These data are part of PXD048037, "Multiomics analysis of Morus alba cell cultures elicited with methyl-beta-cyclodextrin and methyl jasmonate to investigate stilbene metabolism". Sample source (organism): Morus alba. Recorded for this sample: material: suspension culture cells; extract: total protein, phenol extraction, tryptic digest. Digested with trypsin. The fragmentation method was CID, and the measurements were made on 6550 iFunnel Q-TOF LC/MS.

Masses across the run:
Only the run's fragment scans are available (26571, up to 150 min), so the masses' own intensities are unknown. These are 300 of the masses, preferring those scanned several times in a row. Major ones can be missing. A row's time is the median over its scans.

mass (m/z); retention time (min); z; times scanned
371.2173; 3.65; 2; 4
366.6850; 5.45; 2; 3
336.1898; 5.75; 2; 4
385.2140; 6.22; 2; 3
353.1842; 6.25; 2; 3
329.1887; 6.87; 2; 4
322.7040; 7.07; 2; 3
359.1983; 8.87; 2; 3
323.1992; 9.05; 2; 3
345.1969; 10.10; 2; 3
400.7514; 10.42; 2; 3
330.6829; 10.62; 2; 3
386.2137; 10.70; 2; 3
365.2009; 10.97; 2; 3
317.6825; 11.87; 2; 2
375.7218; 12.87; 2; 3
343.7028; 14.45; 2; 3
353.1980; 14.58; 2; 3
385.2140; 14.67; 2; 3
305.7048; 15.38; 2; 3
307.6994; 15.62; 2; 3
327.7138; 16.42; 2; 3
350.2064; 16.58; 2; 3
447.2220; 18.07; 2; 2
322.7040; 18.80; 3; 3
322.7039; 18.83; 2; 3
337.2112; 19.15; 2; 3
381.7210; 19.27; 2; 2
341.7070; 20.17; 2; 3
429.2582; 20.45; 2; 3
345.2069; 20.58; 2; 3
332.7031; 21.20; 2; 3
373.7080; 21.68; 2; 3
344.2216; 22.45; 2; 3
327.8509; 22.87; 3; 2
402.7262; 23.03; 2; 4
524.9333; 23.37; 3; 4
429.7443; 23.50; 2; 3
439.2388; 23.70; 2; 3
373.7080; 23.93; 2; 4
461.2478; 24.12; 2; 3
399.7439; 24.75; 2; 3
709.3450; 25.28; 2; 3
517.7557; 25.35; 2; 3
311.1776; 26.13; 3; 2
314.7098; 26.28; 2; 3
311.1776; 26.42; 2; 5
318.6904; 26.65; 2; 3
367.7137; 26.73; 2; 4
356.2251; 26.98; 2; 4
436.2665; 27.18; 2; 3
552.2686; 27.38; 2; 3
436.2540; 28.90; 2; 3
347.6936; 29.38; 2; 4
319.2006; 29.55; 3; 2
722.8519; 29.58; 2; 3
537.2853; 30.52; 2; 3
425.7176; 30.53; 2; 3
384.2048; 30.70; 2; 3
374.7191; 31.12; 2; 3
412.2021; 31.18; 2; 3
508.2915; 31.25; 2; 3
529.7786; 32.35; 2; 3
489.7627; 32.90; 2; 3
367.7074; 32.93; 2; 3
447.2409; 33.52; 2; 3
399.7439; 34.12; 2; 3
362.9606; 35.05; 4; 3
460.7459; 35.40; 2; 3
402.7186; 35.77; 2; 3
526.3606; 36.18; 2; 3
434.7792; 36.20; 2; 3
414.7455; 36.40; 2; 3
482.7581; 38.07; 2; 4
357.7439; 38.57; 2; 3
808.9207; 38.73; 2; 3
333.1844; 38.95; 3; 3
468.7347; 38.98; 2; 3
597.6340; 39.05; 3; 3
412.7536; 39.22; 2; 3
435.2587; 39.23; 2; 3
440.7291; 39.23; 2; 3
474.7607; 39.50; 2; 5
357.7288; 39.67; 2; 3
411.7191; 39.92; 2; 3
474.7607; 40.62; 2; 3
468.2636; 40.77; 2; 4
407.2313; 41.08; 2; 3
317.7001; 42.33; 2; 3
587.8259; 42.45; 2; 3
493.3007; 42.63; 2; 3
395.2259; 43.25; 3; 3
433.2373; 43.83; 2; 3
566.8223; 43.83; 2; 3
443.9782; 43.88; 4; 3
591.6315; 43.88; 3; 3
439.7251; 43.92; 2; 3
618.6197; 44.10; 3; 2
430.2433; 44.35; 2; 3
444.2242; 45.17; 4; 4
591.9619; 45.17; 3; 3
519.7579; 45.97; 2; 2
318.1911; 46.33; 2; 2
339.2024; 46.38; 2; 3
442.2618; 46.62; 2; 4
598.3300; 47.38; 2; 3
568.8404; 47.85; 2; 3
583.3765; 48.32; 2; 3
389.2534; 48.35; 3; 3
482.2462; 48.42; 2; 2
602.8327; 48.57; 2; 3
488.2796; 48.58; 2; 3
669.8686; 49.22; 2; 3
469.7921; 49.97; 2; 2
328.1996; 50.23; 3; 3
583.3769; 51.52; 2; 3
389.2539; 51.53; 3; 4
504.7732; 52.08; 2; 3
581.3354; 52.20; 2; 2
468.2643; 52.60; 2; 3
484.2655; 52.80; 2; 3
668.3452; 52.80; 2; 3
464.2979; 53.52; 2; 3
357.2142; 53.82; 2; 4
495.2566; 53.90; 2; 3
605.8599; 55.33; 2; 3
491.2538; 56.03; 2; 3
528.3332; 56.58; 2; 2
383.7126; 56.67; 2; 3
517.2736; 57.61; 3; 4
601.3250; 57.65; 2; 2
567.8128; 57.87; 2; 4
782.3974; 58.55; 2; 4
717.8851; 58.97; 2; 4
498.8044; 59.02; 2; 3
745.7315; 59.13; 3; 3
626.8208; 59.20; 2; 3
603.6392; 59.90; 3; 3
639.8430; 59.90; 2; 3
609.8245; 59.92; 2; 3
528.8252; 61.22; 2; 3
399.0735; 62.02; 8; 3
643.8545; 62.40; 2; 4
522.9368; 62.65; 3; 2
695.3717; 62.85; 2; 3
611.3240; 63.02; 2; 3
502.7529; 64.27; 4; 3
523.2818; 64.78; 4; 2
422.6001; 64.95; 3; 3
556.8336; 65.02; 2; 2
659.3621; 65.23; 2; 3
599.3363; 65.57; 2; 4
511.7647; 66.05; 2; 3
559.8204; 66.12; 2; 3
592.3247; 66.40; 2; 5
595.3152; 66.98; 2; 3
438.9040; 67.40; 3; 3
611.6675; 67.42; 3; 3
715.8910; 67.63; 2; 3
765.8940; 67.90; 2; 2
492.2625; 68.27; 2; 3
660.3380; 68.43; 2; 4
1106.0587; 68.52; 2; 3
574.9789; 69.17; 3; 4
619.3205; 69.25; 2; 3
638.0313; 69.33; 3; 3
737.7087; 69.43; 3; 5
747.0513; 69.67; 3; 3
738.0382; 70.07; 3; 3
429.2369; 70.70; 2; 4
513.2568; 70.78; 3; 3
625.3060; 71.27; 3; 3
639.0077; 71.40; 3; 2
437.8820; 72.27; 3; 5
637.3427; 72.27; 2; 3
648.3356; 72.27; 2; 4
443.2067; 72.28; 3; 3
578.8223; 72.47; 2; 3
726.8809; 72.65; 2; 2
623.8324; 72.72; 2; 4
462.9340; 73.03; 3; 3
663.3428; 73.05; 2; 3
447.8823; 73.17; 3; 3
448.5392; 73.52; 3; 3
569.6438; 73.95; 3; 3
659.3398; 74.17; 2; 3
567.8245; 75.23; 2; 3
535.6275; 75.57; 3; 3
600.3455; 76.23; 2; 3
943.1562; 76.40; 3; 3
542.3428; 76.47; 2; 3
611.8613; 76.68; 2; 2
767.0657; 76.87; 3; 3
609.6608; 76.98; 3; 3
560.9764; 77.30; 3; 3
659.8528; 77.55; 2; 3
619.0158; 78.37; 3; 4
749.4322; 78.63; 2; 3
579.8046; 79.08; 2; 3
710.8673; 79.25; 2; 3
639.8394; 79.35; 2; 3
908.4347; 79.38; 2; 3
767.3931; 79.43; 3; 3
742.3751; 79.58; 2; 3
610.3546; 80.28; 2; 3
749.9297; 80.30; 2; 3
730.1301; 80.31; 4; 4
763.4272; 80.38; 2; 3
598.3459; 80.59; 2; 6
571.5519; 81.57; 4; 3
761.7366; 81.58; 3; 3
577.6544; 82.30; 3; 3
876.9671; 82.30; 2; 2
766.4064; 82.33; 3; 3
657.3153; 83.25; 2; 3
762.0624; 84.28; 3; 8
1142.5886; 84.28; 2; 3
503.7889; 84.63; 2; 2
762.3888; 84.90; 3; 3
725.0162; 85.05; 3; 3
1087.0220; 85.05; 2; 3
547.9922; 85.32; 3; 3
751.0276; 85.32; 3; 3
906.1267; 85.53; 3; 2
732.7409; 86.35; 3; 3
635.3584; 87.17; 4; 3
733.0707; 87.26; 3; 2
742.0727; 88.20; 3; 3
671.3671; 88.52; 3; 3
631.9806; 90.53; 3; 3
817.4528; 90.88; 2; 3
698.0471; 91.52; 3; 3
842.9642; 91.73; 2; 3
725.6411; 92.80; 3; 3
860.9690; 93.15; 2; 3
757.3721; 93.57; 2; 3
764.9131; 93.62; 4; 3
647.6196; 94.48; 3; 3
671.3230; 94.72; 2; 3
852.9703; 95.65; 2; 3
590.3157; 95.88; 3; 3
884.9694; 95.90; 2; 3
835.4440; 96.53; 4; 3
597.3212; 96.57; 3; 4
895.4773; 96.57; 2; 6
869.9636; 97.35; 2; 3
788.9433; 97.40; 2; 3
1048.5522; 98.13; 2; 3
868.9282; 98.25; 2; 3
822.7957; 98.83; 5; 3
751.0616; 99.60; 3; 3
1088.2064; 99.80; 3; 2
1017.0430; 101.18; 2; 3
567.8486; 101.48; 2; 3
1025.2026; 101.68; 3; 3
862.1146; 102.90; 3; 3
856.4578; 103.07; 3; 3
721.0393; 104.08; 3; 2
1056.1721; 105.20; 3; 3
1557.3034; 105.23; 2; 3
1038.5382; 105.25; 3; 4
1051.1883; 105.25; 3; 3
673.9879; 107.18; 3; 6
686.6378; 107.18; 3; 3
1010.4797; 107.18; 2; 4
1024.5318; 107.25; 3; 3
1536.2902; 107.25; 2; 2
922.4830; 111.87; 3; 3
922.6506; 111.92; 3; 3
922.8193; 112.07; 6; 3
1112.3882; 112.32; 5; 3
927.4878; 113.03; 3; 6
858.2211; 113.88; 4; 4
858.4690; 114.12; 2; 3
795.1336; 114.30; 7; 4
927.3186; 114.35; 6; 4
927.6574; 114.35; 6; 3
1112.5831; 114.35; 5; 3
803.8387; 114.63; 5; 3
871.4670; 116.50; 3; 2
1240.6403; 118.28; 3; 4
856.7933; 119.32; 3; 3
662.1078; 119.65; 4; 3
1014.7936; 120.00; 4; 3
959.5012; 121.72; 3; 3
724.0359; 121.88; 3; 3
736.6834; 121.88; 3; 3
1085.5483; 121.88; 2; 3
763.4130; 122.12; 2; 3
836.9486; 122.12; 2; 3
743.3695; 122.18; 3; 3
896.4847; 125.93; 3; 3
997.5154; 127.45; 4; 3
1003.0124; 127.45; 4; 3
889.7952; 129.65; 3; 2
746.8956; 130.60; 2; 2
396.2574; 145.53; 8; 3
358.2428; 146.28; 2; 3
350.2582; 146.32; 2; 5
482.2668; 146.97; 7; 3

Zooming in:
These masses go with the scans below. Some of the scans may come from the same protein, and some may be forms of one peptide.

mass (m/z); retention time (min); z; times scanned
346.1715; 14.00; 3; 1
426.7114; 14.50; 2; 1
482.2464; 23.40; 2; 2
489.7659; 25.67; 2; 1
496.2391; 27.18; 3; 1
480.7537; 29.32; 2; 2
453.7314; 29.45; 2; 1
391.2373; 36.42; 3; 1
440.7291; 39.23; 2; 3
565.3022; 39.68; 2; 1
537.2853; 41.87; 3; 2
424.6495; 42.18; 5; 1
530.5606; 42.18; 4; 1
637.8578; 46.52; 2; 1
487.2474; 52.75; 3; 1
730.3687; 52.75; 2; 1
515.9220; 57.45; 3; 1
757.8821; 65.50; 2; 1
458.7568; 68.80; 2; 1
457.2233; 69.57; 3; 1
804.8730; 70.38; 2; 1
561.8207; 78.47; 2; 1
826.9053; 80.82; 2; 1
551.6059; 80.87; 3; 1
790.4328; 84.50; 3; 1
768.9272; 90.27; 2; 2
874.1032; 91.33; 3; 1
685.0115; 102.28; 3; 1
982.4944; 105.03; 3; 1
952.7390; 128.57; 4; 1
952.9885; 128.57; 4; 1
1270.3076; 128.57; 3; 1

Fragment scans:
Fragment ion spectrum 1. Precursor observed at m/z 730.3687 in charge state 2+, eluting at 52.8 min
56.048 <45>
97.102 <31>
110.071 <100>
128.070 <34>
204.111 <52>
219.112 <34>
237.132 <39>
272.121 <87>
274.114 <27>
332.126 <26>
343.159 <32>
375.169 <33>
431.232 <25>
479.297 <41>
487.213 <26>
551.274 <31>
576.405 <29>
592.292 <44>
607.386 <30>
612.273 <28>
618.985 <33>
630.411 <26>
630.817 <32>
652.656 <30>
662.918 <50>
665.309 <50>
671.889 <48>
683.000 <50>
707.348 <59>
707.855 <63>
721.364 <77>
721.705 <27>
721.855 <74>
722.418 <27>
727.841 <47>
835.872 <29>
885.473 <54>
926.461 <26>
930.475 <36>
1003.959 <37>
Peak annotations: y4 at 479.297; y5 +K at 607.386; y6 +D at 722.418; y7 +Y at 885.473; b3 +EAA at 272.121; p-H2O^2+ at 721.364; p-NH3^2+ at 721.855; internal AMAT at 375.169; imm. H at 110.071
Proposed sequence: EAAMATYDKPIHI
Match confidence: 90%
Other candidates: -

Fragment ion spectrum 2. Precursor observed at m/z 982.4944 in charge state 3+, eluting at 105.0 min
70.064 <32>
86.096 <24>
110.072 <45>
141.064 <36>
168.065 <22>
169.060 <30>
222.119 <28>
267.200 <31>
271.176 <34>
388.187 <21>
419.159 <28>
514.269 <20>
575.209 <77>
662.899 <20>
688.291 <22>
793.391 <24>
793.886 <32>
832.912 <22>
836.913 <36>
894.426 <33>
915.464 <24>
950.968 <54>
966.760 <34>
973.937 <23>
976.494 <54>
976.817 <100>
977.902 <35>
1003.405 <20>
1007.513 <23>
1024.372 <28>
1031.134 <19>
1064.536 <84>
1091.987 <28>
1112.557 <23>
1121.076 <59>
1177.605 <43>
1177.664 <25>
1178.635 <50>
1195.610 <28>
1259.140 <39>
Peak annotations: y11 at 1195.610; y15^2+ at 793.391; y16^2+ +S at 836.913; y17^2+ +D at 894.426; y18^2+ +I at 950.968; y19^2+ +L at 1007.513; y20^2+ +N at 1064.536; y21^2+ +I at 1121.076; y22^2+ +L at 1177.605; y23^2+ +Y at 1259.140; y2-NH3 at 271.176; y21-NH3^2+ at 1112.557; b2-NH3 at 169.060; b5-NH3 at 575.209; b6-NH3 at 688.291; p-H2O^3+ at 976.494; p-NH3^3+ at 976.817; imm. P at 70.064; imm. L/I at 86.096; imm. H at 110.072; y15^2+ iso1 at 793.886
Proposed sequence: QGNEYLINLIDSPGHVDFSSEVTAALR
Match confidence: 90%
Other candidates: -

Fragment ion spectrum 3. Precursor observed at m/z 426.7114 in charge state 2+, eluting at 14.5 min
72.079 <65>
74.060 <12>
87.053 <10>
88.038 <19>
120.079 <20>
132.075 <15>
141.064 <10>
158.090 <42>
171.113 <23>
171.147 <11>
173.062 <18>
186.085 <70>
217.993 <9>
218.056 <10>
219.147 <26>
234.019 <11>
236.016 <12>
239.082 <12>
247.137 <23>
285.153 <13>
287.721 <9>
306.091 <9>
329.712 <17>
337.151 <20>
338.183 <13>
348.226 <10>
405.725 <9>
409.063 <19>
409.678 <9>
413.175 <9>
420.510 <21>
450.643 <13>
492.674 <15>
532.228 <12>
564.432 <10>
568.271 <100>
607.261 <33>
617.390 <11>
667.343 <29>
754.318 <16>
Peak annotations: y2 +YR at 338.183; y4 +TE at 568.271; y5 +V at 667.343; b2 +NA at 186.085; b3 +V at 285.153; a2 at 158.090; internal AV at 171.113; imm. V at 72.079; imm. T at 74.060
Proposed sequence: NAVTEYR
Match confidence: 75%
Other candidates: none of these (prob. 25%)

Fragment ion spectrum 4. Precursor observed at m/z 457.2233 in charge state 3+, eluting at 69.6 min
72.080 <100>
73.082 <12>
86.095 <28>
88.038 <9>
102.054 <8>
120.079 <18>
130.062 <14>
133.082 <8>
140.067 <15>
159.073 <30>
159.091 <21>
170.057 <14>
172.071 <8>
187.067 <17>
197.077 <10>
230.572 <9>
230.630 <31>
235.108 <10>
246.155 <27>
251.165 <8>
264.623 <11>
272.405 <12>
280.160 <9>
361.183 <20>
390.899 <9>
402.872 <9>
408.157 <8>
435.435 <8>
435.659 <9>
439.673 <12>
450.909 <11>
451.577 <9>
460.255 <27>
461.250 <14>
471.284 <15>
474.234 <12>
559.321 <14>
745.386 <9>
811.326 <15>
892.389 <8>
Peak annotations: y2 +AR at 246.155; y3 +D at 361.183; y4 +V at 460.255; y4^2+ at 230.630; y5 +V at 559.321; y5^2+ at 280.160; y7 +GE at 745.386; b8 at 811.326; b9-H2O at 892.389; a1 at 88.038; internal FS at 235.108; imm. V at 72.080; imm. E at 102.054; imm. F at 120.079; imm. V iso1 at 73.082
Proposed sequence: DAFSGFGEVVDAR
Match confidence: 90%
Other candidates: -

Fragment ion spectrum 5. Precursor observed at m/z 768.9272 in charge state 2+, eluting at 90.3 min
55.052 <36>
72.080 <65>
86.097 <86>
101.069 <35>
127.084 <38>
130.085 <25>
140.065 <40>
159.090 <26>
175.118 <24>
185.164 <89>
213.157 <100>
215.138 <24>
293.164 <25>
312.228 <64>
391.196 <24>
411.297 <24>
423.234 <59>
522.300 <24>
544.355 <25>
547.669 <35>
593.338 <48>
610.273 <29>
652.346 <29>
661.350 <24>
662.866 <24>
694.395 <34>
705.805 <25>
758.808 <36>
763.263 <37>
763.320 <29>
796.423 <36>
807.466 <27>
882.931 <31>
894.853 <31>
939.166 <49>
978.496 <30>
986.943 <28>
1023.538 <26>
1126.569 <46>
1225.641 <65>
Peak annotations: y1 +R at 175.118; y3 +TF at 423.234; y4 +V at 522.300; y5 +A at 593.338; y6 +T at 694.395; y7 +I at 807.466; y9 +SE at 1023.538; y10 +C at 1126.569; y11 +V at 1225.641; b2 +VL at 213.157; b3 +V at 312.228; b4 +V at 411.297; a2 at 185.164; internal IT at 215.138; imm. V at 72.080; imm. L/I at 86.097
Proposed sequence: VLVVCSEITAVTFR
Match confidence: 99%
Other candidates: -

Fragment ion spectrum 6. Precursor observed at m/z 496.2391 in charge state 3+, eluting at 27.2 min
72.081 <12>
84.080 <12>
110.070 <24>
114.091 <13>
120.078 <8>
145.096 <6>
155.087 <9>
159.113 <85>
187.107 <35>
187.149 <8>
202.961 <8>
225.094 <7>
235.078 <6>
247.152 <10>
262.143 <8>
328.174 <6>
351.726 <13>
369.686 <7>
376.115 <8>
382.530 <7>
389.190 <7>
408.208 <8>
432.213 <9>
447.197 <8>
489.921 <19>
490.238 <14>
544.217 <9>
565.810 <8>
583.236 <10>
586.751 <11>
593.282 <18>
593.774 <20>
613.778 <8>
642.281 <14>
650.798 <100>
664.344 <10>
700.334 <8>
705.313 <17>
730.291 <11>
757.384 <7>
Peak annotations: y2 +DK at 262.143; y7 at 757.384; y11^2+ at 593.282; y12^2+ +D at 650.798; y13^2+ +V at 700.334; b2 +SV at 187.107; y12-NH3^2+ at 642.281; a2 at 159.113; p-H2O^3+ at 490.238; imm. V at 72.081; imm. K-NH3 at 84.080; imm. H at 110.070; imm. F at 120.078
Proposed sequence: SVDGSHFLTGSHDK
Match confidence: 90%
Other candidates: -

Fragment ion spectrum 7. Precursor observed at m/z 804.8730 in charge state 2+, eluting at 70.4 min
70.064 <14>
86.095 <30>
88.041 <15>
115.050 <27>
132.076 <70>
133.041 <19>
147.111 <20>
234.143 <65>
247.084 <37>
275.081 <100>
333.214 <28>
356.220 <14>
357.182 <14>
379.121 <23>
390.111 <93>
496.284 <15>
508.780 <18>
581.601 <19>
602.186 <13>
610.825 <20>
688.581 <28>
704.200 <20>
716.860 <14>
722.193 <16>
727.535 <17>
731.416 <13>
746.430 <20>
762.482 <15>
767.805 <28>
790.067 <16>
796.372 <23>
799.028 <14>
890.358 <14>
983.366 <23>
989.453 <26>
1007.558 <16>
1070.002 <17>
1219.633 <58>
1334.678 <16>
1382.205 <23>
Peak annotations: y1 +K at 147.111; y2 +S at 234.143; y3 +V at 333.214; y4 +Y at 496.284; y9 at 1007.558; y11 +PD at 1219.633; y12 +D at 1334.678; b2 +NC(+57.02) at 275.081; b3 +D at 390.111; b5 +PD at 602.186; b9-NH3 at 983.366; a2 at 247.084; p-NH3^2+ at 796.372; imm. P at 70.064; imm. L/I at 86.095; imm. D at 88.041
Proposed sequence: NC(+57.02)DPDGPLMLYVSK
Match confidence: 99%
Other candidates: -

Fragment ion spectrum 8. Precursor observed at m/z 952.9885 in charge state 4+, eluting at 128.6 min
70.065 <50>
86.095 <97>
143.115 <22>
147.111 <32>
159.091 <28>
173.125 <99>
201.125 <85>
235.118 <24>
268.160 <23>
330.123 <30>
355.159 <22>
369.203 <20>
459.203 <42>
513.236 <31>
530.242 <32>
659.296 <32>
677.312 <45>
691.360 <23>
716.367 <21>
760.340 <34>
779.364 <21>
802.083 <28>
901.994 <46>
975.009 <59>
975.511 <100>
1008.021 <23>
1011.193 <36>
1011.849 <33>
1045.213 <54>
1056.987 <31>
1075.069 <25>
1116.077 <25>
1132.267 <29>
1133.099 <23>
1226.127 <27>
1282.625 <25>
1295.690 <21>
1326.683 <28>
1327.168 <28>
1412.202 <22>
Peak annotations: y1 +K at 147.111; y14^2+ at 716.367; y18^2+ at 975.009; y20^2+ +SI at 1075.069; y23^2+ +DWN at 1282.625; y28^3+ at 1011.193; b2 +SL at 201.125; b4 +EE at 459.203; b5 +A at 530.242; b6 +F at 677.312; b26^2+ at 1412.202; b6-H2O at 659.296; b7-H2O at 760.340; a2 at 173.125; internal HP at 235.118; imm. P at 70.065; imm. L/I at 86.095; imm. W at 159.091; y18^2+ iso1 at 975.511
Proposed sequence: SLEEAFTPIGISDWNSIFWIAHPGGPAILDQVEAK
Match confidence: 90%
Other candidates: -

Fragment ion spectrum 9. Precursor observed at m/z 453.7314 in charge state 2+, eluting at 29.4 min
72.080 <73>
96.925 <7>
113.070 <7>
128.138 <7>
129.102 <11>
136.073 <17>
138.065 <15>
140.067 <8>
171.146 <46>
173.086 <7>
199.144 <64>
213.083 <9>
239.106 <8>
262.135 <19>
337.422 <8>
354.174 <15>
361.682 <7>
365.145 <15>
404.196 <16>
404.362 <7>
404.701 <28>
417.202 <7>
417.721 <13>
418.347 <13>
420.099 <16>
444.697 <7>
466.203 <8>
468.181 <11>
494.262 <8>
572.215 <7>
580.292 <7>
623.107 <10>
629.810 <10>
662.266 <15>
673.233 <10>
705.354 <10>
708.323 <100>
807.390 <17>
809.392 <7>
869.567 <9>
Peak annotations: y2 +DK at 262.135; y3 +C at 365.145; y4 +T at 466.203; y6 +EL at 708.323; y7 +V at 807.390; y7^2+ at 404.196; b2 +VV at 199.144; y1-H2O at 129.102; a2 at 171.146; imm. V at 72.080
Proposed sequence: VVELTCDK
Match confidence: 95%
Other candidates: -

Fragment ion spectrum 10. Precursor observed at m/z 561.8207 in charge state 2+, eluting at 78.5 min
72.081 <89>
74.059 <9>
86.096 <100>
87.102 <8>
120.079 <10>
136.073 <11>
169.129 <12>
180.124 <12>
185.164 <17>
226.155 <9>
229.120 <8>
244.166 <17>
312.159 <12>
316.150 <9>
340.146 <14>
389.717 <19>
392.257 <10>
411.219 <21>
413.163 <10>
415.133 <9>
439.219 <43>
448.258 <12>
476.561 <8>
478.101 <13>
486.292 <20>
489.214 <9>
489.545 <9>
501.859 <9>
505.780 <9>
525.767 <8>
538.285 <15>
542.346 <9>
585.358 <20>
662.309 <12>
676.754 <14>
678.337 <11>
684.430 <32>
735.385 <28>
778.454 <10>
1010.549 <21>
Peak annotations: y2 +PK at 244.166; y4 +EI at 486.292; y5 +V at 585.358; y6 +V at 684.430; y7^2+ +V at 392.257; b3 +(-17.03)-QDI at 340.146; b4 +V at 439.219; b5 +V at 538.285; y2-H2O at 226.155; a3 at 312.159; internal DI at 229.120; imm. V at 72.081; imm. L/I at 86.096
Proposed sequence: (-17.03)-QDIVVVEIPK
Match confidence: 98%
Other candidates: -

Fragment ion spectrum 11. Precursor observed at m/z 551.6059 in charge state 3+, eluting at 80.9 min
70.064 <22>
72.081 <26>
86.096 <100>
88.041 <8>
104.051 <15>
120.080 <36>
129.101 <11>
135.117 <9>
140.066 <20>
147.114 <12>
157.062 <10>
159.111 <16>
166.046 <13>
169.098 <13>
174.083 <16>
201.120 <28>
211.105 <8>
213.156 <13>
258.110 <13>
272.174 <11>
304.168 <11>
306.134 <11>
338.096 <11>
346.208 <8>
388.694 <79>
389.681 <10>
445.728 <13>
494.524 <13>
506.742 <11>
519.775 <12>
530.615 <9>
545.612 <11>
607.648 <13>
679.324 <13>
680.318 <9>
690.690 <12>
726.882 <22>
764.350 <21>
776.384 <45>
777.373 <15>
Peak annotations: y1 +K at 147.114; y3 +AQ at 346.208; y6 +AMM at 679.324; y7 +P at 776.384; y7^2+ at 388.694; b7 at 764.350; p-H2O^3+ at 545.612; internal PA at 169.098; imm. P at 70.064; imm. V at 72.081; imm. L/I at 86.096; imm. D at 88.041; imm. M at 104.051; imm. F at 120.080
Proposed sequence: FSSVEVDLPAMMAQK
Match confidence: 90%
Other candidates: -

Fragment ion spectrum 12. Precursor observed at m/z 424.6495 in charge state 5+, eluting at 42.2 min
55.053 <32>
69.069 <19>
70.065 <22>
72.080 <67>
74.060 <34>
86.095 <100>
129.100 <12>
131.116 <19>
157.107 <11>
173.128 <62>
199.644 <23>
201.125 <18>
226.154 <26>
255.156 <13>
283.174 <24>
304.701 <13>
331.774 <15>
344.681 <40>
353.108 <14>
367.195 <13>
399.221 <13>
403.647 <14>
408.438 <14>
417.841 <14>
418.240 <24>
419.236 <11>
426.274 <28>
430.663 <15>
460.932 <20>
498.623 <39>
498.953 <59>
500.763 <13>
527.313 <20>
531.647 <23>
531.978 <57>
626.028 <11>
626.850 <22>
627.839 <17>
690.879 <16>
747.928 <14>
Peak annotations: y6^2+ at 344.681; y12^2+ at 626.850; y12^3+ at 418.240; y13^2+ +Q at 690.879; y13^3+ at 460.932; y14^3+ +I at 498.623; y15^3+ +V at 531.647; b2 +KP at 226.154; b4 +SI at 426.274; b5 +T at 527.313; y1-H2O at 157.107; b5-H2O^2+ at 255.156; internal SI-CO at 173.128; internal SI at 201.125; internal GPK at 283.174; internal PSIT at 399.221; imm. P at 70.065; imm. V at 72.080; imm. T at 74.060; imm. L/I at 86.095; y14^3+ iso1 at 498.953
Proposed sequence: KPSITVIQGPKPGKPTDLSR
Match confidence: 90%
Other candidates: -

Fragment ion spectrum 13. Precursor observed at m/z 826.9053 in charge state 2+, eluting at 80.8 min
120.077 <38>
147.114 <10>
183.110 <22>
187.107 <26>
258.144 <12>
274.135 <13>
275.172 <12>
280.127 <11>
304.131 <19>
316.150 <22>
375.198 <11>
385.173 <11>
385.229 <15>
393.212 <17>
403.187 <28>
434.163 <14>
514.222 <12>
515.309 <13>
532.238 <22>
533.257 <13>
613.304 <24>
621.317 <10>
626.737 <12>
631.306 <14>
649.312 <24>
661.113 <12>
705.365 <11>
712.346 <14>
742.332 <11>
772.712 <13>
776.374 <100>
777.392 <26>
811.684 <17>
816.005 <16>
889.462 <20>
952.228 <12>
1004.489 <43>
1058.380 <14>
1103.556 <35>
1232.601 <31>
Peak annotations: y1 +K at 147.114; y2 +Q at 275.172; y7 at 776.374; y8 +L at 889.462; y9 +D at 1004.489; y10 +V at 1103.556; y11 +E at 1232.601; b6 at 649.312; y2-NH3 at 258.144; b3-H2O at 304.131; b5-H2O at 532.238; b6-H2O at 631.306; internal SV at 187.107; internal SVE at 316.150
Proposed sequence: FSSVEVDLPAMMAQK
Match confidence: 99%
Other candidates: -

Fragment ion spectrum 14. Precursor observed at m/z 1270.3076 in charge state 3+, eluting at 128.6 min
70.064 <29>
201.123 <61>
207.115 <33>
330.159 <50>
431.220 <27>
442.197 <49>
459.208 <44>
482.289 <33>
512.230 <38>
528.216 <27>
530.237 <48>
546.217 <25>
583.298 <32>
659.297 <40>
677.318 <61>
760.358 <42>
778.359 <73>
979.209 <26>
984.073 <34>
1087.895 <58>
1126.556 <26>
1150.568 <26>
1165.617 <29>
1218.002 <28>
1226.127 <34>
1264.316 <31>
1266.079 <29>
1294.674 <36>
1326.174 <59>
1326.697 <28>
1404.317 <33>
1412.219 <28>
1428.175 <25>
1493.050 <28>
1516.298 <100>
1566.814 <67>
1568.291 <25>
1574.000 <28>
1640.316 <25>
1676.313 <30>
Same neutral mass as scan 8, in a different charge state and at about the same time. Shared peaks include that scan's b2, b4, b5, b6 and b26^2+.
Peak annotations: y13 at 1294.674; y24^2+ at 1326.174; y28^2+ at 1516.298; y29^2+ +T at 1566.814; y30^2+ +F at 1640.316; b2 +SL at 201.123; b4 +EE at 459.208; b5 +A at 530.237; b6 +F at 677.318; b7 +T at 778.359; b26^2+ at 1412.219; b5-H2O at 512.230; b6-H2O at 659.297; b7-H2O at 760.358; p-H2O^3+ at 1264.316; imm. P at 70.064
Proposed sequence: SLEEAFTPIGISDWNSIFWIAHPGGPAILDQVEAK
Match confidence: 60%
Other candidates: none of these (prob. 40%)

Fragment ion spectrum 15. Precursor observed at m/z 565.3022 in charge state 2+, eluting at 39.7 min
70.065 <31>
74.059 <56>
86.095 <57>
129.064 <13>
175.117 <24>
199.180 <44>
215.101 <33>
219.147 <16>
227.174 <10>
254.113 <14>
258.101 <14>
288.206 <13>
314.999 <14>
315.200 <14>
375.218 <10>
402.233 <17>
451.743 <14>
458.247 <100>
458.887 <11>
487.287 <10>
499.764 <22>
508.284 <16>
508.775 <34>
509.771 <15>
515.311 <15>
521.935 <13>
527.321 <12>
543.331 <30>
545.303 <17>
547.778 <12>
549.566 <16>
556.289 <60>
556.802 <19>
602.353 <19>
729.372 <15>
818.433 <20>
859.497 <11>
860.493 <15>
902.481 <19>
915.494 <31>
Peak annotations: y1 +R at 175.117; y2 +I at 288.206; y4 +QE at 545.303; y7 +SSV at 818.433; y8 +P at 915.494; y8^2+ at 458.247; y9^2+ +T at 508.775; b2 +(+42.01)-AT at 215.101; y9-H2O^2+ at 499.764; p-H2O^2+ at 556.289; imm. P at 70.065; imm. T at 74.059; imm. L/I at 86.095
Proposed sequence: (+42.01)-ATPSSVQEIR
Match confidence: 90%
Other candidates: -

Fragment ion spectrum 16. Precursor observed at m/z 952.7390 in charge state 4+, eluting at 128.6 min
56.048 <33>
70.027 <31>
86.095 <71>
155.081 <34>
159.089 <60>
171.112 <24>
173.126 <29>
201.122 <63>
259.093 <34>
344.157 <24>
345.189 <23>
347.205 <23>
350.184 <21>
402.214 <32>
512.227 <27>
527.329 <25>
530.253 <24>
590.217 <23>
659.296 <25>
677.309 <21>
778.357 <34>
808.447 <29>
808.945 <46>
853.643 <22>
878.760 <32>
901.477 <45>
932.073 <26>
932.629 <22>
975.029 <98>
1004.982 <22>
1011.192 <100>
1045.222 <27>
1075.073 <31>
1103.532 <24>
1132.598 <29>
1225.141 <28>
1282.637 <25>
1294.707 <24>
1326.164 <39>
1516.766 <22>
Peak annotations: y13 at 1294.707; y16^2+ +IAH at 808.447; y17^2+ +W at 901.477; y18^2+ +F at 975.029; y20^2+ +SI at 1075.073; y22^2+ +WN at 1225.141; y23^2+ +D at 1282.637; y24^2+ +S at 1326.164; y28^3+ at 1011.192; b2 +SL at 201.122; a2 at 173.126; internal PG at 155.081; internal LG at 171.112; internal AFK at 347.205; imm. L/I at 86.095; imm. W at 159.089; y16^2+ iso1 at 808.945
Proposed sequence: SLTEAFKPLGISDWNSIFWIAHPGGPAILDQVEAK
Match confidence: 90%
Other candidates: -

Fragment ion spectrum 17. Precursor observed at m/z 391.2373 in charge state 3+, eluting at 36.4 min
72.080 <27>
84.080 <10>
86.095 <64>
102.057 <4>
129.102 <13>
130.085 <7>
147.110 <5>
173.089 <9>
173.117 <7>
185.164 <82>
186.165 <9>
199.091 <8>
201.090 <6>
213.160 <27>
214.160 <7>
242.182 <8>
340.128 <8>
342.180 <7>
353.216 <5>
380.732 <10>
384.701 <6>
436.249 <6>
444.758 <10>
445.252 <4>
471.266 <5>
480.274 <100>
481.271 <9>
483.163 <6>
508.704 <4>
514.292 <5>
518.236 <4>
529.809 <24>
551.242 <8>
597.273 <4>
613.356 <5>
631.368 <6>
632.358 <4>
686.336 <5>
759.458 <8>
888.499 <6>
Peak annotations: y5 at 631.368; y6 +K at 759.458; y7 +E at 888.499; y7^2+ at 444.758; y8^2+ +A at 480.274; y9^2+ +V at 529.809; b2 +LV at 213.160; y1-H2O at 129.102; y1-NH3 at 130.085; y5-H2O at 613.356; y8-H2O^2+ at 471.266; a2 at 185.164; imm. V at 72.080; imm. K-NH3 at 84.080; imm. L/I at 86.095; imm. E at 102.057
Proposed sequence: LVAEKEELLK
Match confidence: 99%
Other candidates: -

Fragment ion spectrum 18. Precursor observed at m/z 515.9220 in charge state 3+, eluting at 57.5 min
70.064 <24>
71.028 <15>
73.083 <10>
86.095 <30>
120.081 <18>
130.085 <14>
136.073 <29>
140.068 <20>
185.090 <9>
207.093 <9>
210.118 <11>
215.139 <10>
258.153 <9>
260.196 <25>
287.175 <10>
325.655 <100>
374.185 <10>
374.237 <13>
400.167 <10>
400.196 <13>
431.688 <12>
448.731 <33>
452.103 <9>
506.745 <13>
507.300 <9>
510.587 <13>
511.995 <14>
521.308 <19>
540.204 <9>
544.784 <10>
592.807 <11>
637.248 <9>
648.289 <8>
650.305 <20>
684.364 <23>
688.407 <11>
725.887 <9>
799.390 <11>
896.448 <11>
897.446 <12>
Peak annotations: y2 +IK at 260.196; y3 +N at 374.237; y4 +F at 521.308; y5 +Y at 684.364; y6 +D at 799.390; y6^2+ at 400.196; y7 +P at 896.448; y7^2+ at 448.731; b5 at 650.305; b5^2+ at 325.655; b6^2+ +P at 374.185; b7^2+ +D at 431.688; y1-NH3 at 130.085; internal DYFN at 540.204; imm. P at 70.064; imm. L/I at 86.095; imm. F at 120.081; imm. Y at 136.073
Proposed sequence: LHHFDPDYFNIK
Match confidence: 99%
Other candidates: -

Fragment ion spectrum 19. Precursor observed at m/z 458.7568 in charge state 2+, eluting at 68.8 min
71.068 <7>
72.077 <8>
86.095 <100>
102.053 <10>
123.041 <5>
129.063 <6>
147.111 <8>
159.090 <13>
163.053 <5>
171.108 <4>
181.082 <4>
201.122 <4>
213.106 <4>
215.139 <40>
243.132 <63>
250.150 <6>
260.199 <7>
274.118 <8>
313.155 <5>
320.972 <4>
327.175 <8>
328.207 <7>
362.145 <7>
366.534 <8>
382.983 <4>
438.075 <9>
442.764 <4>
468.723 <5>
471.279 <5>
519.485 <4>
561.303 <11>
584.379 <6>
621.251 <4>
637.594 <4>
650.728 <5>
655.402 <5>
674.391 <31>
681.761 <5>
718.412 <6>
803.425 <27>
Peak annotations: y1 +K at 147.111; y2 +I at 260.199; y4 +DW at 561.303; y5 +I at 674.391; y6 +E at 803.425; b2 +IE at 243.132; a2 at 215.139; imm. L/I at 86.095; imm. E at 102.053; imm. W at 159.090
Proposed sequence: IEIDWIK
Match confidence: 90%
Other candidates: -

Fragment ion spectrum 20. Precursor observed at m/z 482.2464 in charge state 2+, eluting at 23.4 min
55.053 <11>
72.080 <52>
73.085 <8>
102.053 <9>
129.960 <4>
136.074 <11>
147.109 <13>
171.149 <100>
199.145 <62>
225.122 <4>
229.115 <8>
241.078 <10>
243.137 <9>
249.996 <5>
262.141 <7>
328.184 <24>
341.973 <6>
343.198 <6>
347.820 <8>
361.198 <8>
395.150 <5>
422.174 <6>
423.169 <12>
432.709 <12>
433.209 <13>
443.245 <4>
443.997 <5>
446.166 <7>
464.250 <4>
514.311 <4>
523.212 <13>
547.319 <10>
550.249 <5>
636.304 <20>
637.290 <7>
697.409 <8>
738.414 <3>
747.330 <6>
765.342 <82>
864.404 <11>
Compared with scan 9, the neutral mass is about 57.03 Da heavier. The peaks in common include scan 9's b2 and y2. Shifted by that mass, divided by the ion's charge: scan 9's y3 to 422.174, y6 to 765.342, y7 to 864.404, y7^2+ to 432.709.
Peak annotations: y2 +DK at 262.141; y3 +C(+57.02) at 422.174; y4 +T at 523.212; y5 +L at 636.304; y6 +E at 765.342; y7 +V at 864.404; y7^2+ at 432.709; b2 +VV at 199.145; b3 +E at 328.184; y6-H2O at 747.330; a2 at 171.149; internal VELT at 443.245; imm. V at 72.080; imm. E at 102.053; imm. V iso1 at 73.085; y7^2+ iso1 at 433.209
Proposed sequence: VVELTC(+57.02)DK
Match confidence: 99%
Other candidates: -

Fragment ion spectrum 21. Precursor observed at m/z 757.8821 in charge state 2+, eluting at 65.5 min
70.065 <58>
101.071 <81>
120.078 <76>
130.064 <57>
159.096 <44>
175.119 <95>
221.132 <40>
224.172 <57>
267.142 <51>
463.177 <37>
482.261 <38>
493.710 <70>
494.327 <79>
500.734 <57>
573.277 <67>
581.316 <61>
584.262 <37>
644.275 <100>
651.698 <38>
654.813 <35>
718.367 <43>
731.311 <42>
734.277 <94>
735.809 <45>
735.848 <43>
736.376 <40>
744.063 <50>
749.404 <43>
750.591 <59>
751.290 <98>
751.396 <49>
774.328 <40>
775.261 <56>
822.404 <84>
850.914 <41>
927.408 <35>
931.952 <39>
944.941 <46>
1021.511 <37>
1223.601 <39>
Peak annotations: nothing assigned
Proposed sequence: none found

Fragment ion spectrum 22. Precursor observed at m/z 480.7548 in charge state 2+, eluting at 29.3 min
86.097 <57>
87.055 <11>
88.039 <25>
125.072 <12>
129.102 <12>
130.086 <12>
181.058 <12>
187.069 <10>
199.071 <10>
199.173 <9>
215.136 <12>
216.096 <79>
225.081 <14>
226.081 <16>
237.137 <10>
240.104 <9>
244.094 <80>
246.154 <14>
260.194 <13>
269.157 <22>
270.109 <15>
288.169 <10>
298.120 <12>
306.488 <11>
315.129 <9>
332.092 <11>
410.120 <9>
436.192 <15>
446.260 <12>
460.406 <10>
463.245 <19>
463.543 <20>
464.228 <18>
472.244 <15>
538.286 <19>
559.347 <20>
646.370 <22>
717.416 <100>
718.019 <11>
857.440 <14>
Peak annotations: y2 +LK at 260.194; y4 +GE at 446.260; y5 +I at 559.347; y6 +S at 646.370; y7 +A at 717.416; b2 +NE at 244.094; b3 +A at 315.129; y1-H2O at 129.102; y1-NH3 at 130.086; b2-H2O at 226.081; a1 at 87.055; a2 at 216.096; p-NH3^2+ at 472.244; imm. L/I at 86.097
Proposed sequence: NEASIGELK
Match confidence: 99%
Other candidates: -

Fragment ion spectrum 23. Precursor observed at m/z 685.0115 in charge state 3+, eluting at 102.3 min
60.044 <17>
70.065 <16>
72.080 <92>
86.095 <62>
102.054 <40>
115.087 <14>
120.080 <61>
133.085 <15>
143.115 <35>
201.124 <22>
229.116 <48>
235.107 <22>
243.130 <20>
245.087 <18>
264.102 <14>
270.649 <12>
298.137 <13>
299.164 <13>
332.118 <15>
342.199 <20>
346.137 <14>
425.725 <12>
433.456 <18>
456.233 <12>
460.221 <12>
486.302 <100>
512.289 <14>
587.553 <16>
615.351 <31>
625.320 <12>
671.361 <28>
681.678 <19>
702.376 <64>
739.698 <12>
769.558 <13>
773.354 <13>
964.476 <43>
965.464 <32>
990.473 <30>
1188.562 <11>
Peak annotations: y4 at 486.302; y5 +E at 615.351; y6 +S at 702.376; y8 +DF at 964.476; b2 +VE at 229.116; b3 +I at 342.199; b6 +ESL at 671.361; b9 +FDG at 990.473; a2 at 201.124; internal FS at 235.107; imm. S at 60.044; imm. P at 70.065; imm. V at 72.080; imm. L/I at 86.095; imm. E at 102.054; imm. F at 120.080
Proposed sequence: VEIESLFDGVDFSEPLTR
Match confidence: 90%
Other candidates: -

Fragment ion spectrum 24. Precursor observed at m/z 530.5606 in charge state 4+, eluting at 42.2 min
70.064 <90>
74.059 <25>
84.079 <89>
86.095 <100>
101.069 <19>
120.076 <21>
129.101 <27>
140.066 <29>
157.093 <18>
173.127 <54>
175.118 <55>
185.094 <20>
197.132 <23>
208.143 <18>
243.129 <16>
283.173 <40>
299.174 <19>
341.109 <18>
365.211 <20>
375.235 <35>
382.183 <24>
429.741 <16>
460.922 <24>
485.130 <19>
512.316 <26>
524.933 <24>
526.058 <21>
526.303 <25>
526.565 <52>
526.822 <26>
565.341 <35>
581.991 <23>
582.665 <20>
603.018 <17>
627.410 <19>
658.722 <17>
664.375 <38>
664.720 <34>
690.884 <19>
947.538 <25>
Peak annotations: y1 +R at 175.118; y3 +LS at 375.235; y13^2+ at 690.884; y13^3+ at 460.922; y17^3+ at 603.018; y18^2+ +S at 947.538; y19^3+ +P at 664.375; b2-H2O at 208.143; p-H2O^4+ at 526.058; p-NH3^4+ at 526.303; internal GPK at 283.173; imm. P at 70.064; imm. T at 74.059; imm. K-NH3 at 84.079; imm. L/I at 86.095; imm. Q at 101.069
Proposed sequence: KPSITVIQGPKPGKPTDLSR
Match confidence: 90%
Other candidates: -

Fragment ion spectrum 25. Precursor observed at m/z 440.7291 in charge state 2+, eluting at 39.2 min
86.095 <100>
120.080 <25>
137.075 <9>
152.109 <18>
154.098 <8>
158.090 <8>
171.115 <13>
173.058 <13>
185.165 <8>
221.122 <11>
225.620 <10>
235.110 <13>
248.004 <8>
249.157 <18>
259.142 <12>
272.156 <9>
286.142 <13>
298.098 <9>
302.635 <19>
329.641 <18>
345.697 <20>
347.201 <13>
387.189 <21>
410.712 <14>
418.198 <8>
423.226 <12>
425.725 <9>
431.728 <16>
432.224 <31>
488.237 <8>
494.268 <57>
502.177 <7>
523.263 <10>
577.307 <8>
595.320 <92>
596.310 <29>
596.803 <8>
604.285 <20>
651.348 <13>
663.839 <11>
Peak annotations: y3 +ATR at 347.201; y4 +F at 494.268; y5 +T at 595.320; b2 +DG at 173.058; b3 +L at 286.142; b4 +T at 387.189; y1-NH3 at 158.090; y2-NH3 at 259.142; y5-H2O at 577.307; y6-H2O^2+ at 345.697; p-H2O^2+ at 431.728; p-NH3^2+ at 432.224; internal GL at 171.115; imm. L/I at 86.095; imm. F at 120.080
Proposed sequence: DGLTFATR
Match confidence: 95%
Other candidates: -

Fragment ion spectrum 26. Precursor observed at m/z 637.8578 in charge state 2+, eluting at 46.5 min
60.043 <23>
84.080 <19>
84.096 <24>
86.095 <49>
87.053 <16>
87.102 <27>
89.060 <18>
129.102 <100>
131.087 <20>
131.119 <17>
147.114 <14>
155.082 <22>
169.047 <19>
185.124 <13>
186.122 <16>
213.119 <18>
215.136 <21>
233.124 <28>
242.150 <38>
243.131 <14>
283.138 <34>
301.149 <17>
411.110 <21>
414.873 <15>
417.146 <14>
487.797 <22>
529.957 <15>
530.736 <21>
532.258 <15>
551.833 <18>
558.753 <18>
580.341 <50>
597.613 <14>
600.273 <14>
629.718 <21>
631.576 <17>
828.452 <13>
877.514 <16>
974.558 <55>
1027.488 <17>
Peak annotations: y1 +K at 147.114; y7 at 877.514; y8 +P at 974.558; y8^2+ at 487.797; y9^2+ +K at 551.833; y10^2+ +G at 580.341; b3 +DGK at 301.149; y1-H2O at 129.102; b3-H2O at 283.138; imm. K-NH3 at 84.080; imm. L/I at 86.095
Proposed sequence: DGKPYIQVNIK
Match confidence: 99%
Other candidates: -

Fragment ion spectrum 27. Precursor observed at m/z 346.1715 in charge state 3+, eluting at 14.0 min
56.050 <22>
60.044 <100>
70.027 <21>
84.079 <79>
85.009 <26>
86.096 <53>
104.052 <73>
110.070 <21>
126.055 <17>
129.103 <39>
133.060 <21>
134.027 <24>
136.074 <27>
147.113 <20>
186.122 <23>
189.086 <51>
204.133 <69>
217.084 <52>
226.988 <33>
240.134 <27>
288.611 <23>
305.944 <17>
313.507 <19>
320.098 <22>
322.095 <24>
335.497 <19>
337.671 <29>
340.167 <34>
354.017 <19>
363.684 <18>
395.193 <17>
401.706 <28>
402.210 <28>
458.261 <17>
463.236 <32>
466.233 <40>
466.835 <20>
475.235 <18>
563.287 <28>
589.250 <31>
Peak annotations: y1 +K at 147.113; y2 +G at 204.133; y5 +DLM at 563.287; y8^2+ +EEK at 475.235; b2 +SE at 217.084; b5 +EKD at 589.250; y1-H2O at 129.103; y2-H2O at 186.122; y7-H2O^2+ at 401.706; y7-NH3^2+ at 402.210; y8-H2O^2+ at 466.233; a1 at 60.044; a2 at 189.086; p-H2O^3+ at 340.167; imm. L/I at 86.096; imm. M at 104.052
Proposed sequence: SEEKDLMGK
Match confidence: 99%
Other candidates: -

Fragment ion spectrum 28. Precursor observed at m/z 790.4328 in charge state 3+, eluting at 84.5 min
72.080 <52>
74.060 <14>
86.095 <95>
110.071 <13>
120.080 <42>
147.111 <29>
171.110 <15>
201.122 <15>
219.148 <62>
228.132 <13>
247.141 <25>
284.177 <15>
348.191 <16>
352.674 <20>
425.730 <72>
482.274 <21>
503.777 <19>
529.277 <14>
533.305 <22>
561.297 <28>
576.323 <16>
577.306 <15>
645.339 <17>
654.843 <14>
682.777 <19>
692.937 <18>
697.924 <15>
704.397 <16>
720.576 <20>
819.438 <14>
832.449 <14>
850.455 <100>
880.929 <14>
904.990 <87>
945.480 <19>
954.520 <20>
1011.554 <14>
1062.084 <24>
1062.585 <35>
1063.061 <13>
Peak annotations: y1 +K at 147.111; y1^2+ at 74.060; y8 at 850.455; y8^2+ at 425.730; y9^2+ +I at 482.274; y16-NH3^2+ at 832.449; internal IG at 171.110; internal YAI at 348.191; imm. V at 72.080; imm. L/I at 86.095; imm. H at 110.071; imm. F at 120.080
Proposed sequence: FATNVPGVYAIGDVIPGPMLAHK selected as M+2
Match confidence: 30%
Other candidates: none of these (prob. 70%)

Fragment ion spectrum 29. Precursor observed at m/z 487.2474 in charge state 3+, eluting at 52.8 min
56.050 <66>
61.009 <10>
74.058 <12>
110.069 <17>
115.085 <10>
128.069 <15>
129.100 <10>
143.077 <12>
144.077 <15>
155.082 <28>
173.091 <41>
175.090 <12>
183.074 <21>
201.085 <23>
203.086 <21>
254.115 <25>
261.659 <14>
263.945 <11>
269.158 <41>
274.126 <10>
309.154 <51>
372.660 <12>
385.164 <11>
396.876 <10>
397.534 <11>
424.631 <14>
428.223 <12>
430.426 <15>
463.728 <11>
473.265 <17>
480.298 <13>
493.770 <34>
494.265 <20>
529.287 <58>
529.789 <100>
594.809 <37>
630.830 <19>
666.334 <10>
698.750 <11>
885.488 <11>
Peak annotations: y2 +HI at 269.158; y7 at 885.488; y8^2+ +T at 493.770; y9^2+ +A at 529.287; y10^2+ +M at 594.809; y10^3+ at 396.876; b2 +EA at 201.085; b2-H2O at 183.074; b3-H2O at 254.115; a2 at 173.091; imm. H at 110.069
Proposed sequence: EAAMATYDKPIHI
Match confidence: 99%
Other candidates: -

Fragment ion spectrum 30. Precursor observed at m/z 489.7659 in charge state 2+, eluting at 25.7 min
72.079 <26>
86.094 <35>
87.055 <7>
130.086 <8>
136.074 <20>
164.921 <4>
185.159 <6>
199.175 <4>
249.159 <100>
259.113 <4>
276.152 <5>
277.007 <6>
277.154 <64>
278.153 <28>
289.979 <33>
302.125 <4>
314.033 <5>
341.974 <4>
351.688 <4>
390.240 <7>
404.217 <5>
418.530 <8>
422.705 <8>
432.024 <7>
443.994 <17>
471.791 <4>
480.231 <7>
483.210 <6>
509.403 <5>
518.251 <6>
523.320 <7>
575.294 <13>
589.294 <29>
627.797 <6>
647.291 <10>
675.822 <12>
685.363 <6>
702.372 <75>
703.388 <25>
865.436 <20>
Peak annotations: y2 +EK at 276.152; y3 +Q at 404.217; y4 +N at 518.251; y5 +A at 589.294; y6 +L at 702.372; y6^2+ at 351.688; y7 +Y at 865.436; b2 +LY at 277.154; b3 +L at 390.240; b6 +ANQ at 703.388; y1-NH3 at 130.086; b6-H2O at 685.363; a2 at 249.159; imm. L/I at 86.094; imm. N at 87.055; imm. Y at 136.074
Proposed sequence: LYLANQEK
Match confidence: 99%
Other candidates: -

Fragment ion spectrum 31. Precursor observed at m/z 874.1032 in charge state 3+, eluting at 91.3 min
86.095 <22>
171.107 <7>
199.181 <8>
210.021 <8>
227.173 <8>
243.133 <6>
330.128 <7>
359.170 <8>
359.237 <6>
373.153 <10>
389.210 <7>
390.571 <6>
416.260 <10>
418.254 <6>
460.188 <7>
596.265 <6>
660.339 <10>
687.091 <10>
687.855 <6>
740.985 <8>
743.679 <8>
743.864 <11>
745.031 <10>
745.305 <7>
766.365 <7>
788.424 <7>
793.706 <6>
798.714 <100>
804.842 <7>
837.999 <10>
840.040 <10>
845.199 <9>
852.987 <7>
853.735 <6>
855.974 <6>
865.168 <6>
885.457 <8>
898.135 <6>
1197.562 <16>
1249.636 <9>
Peak annotations: y3 +ALR at 359.237; y4 +G at 416.260; y8 at 788.424; y22^2+ at 1197.562; b2 +IL at 227.173; a2 at 199.181; imm. L/I at 86.095
Proposed sequence: ILPADSEHSAIFQC(+57.02)IQGLSDGALR with a sodium ion in place of a proton (+21.982 Da) (unlocalised)
Match confidence: 40%
Other candidates: none of these (prob. 60%)

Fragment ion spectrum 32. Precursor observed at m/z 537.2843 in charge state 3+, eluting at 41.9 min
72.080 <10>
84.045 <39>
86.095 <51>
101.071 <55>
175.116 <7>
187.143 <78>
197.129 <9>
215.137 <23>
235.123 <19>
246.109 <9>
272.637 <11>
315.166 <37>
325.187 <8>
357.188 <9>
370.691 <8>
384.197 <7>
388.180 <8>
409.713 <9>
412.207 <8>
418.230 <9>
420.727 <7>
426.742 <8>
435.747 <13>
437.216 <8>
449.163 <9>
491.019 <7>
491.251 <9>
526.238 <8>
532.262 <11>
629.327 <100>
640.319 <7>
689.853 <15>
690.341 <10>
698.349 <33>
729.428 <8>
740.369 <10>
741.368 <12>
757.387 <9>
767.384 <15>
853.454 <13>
Peak annotations: nothing assigned
Proposed sequence: unknown

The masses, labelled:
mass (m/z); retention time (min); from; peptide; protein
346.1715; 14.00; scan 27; SEEKDLMGK; Elongation factor 2 (W9R0F3)
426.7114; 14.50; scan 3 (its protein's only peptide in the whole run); NAVTEYR (uncertain); 26S protease regulatory subunit S10B-B-like protein (W9SC07), if the peptide is right (rests on one peptide)
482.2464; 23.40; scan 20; VVELTC(+57.02)DK; DXR
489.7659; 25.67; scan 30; LYLANQEK; Clathrin light chain (W9RNL7)
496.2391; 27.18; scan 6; SVDGSHFLTGSHDK; Eukaryotic translation initiation factor 3 subunit I (W9SJS4)
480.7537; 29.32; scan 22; NEASIGELK; DXR
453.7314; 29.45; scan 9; VVELTCDK; DXR
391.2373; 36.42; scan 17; LVAEKEELLK; Mitochondrial pyruvate carrier (W9R8X9)
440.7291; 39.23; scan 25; DGLTFATR; Peroxidase (W9SM58)
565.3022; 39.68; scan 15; (+42.01)-ATPSSVQEIR; a variant or close relative of CHS4
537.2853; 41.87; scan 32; not assigned; -
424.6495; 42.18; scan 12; KPSITVIQGPKPGKPTDLSR; Clathrin light chain (W9RNL7)
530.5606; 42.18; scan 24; KPSITVIQGPKPGKPTDLSR; Clathrin light chain (W9RNL7)
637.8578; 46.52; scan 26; DGKPYIQVNIK; Luminal-binding protein 5 (W9RWI9)
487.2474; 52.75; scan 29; EAAMATYDKPIHI; Dihydrolipoyl dehydrogenase (W9R882)
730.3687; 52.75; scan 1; EAAMATYDKPIHI; Dihydrolipoyl dehydrogenase (W9R882)
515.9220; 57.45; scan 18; LHHFDPDYFNIK; Eukaryotic translation initiation factor 3 subunit I (W9SJS4)
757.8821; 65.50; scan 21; not assigned; -
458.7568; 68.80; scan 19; IEIDWIK; NADH:ubiquinone oxidoreductase intermediate-associated protein 30 domain-containing protein (W9RRQ8)
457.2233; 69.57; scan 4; DAFSGFGEVVDAR; Glycine-rich RNA-binding protein 2 (W9R7J8)
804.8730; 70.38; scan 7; NC(+57.02)DPDGPLMLYVSK; Elongation factor 2 (W9R0F3)
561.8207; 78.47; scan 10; (-17.03)-QDIVVVEIPK; CHS4
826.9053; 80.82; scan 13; FSSVEVDLPAMMAQK; Dihydrolipoyl dehydrogenase (W9R882)
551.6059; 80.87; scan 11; FSSVEVDLPAMMAQK; Dihydrolipoyl dehydrogenase (W9R882)
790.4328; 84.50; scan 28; FATNVPGVYAIGDVIPGPMLAHK selected as M+2 (only a guess); Dihydrolipoyl dehydrogenase (W9R882), if the peptide is right
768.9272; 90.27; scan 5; VLVVCSEITAVTFR; CHS4
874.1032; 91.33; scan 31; ILPADSEHSAIFQC(+57.02)IQGLSDGALR and a sodium ion in place of a proton (+21.982 Da), position not fixed by the fragments (only a guess); DXR, if the peptide is right
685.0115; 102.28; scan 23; VEIESLFDGVDFSEPLTR; Luminal-binding protein 5 (W9RWI9)
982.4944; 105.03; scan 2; QGNEYLINLIDSPGHVDFSSEVTAALR; Elongation factor 2 (W9R0F3)
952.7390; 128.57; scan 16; SLTEAFKPLGISDWNSIFWIAHPGGPAILDQVEAK; a variant or close relative of CHS4
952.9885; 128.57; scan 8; SLEEAFTPIGISDWNSIFWIAHPGGPAILDQVEAK; CHS4
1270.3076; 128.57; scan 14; SLEEAFTPIGISDWNSIFWIAHPGGPAILDQVEAK (uncertain); CHS4, if the peptide is right

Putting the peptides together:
- Scans 1, 11, 13 and 29: 2 peptides of Dihydrolipoyl dehydrogenase (L484_026150, W9R882, Morus notabilis). These scans cover residues 108-122 and 489-501 of its 501 residues. Scan 28 may belong here too.
- Scans 2, 7 and 27: 3 peptides of Elongation factor 2 (L484_016271, W9R0F3, Morus notabilis). These scans cover residues 132-158, 345-353 and 407-420 of its 881 residues.
- Scans 5, 8, 10, 15 and 16: 5 peptides of Chalcone synthase 4 (CHS4, A0A1B2LQS3, Morus notabilis) or of its close relatives. Scan 14 may belong here too.
- Scans 6 and 18: 2 peptides of Eukaryotic translation initiation factor 3 subunit I (L484_004610, W9SJS4, Morus notabilis). These scans cover residues 303-316 and 417-428 of its 429 residues.
- Scans 9, 20 and 22: 2 peptides of 1-deoxy-D-xylulose-5-phosphate reductoisomerase (DXR, A0A1D8KVV4, Morus alba). These scans cover residues 131-139 and 425-432 of its 471 residues. Scan 31 may belong here too.
- Scans 12, 24 and 30: 2 peptides of Clathrin light chain (L484_012108, W9RNL7, Morus notabilis). These scans cover residues 183-190 and 226-245 of its 322 residues.
- Scans 23 and 26: 2 peptides of Luminal-binding protein 5 (L484_007819, W9RWI9, Morus notabilis). These scans cover residues 130-140 and 314-331 of its 667 residues.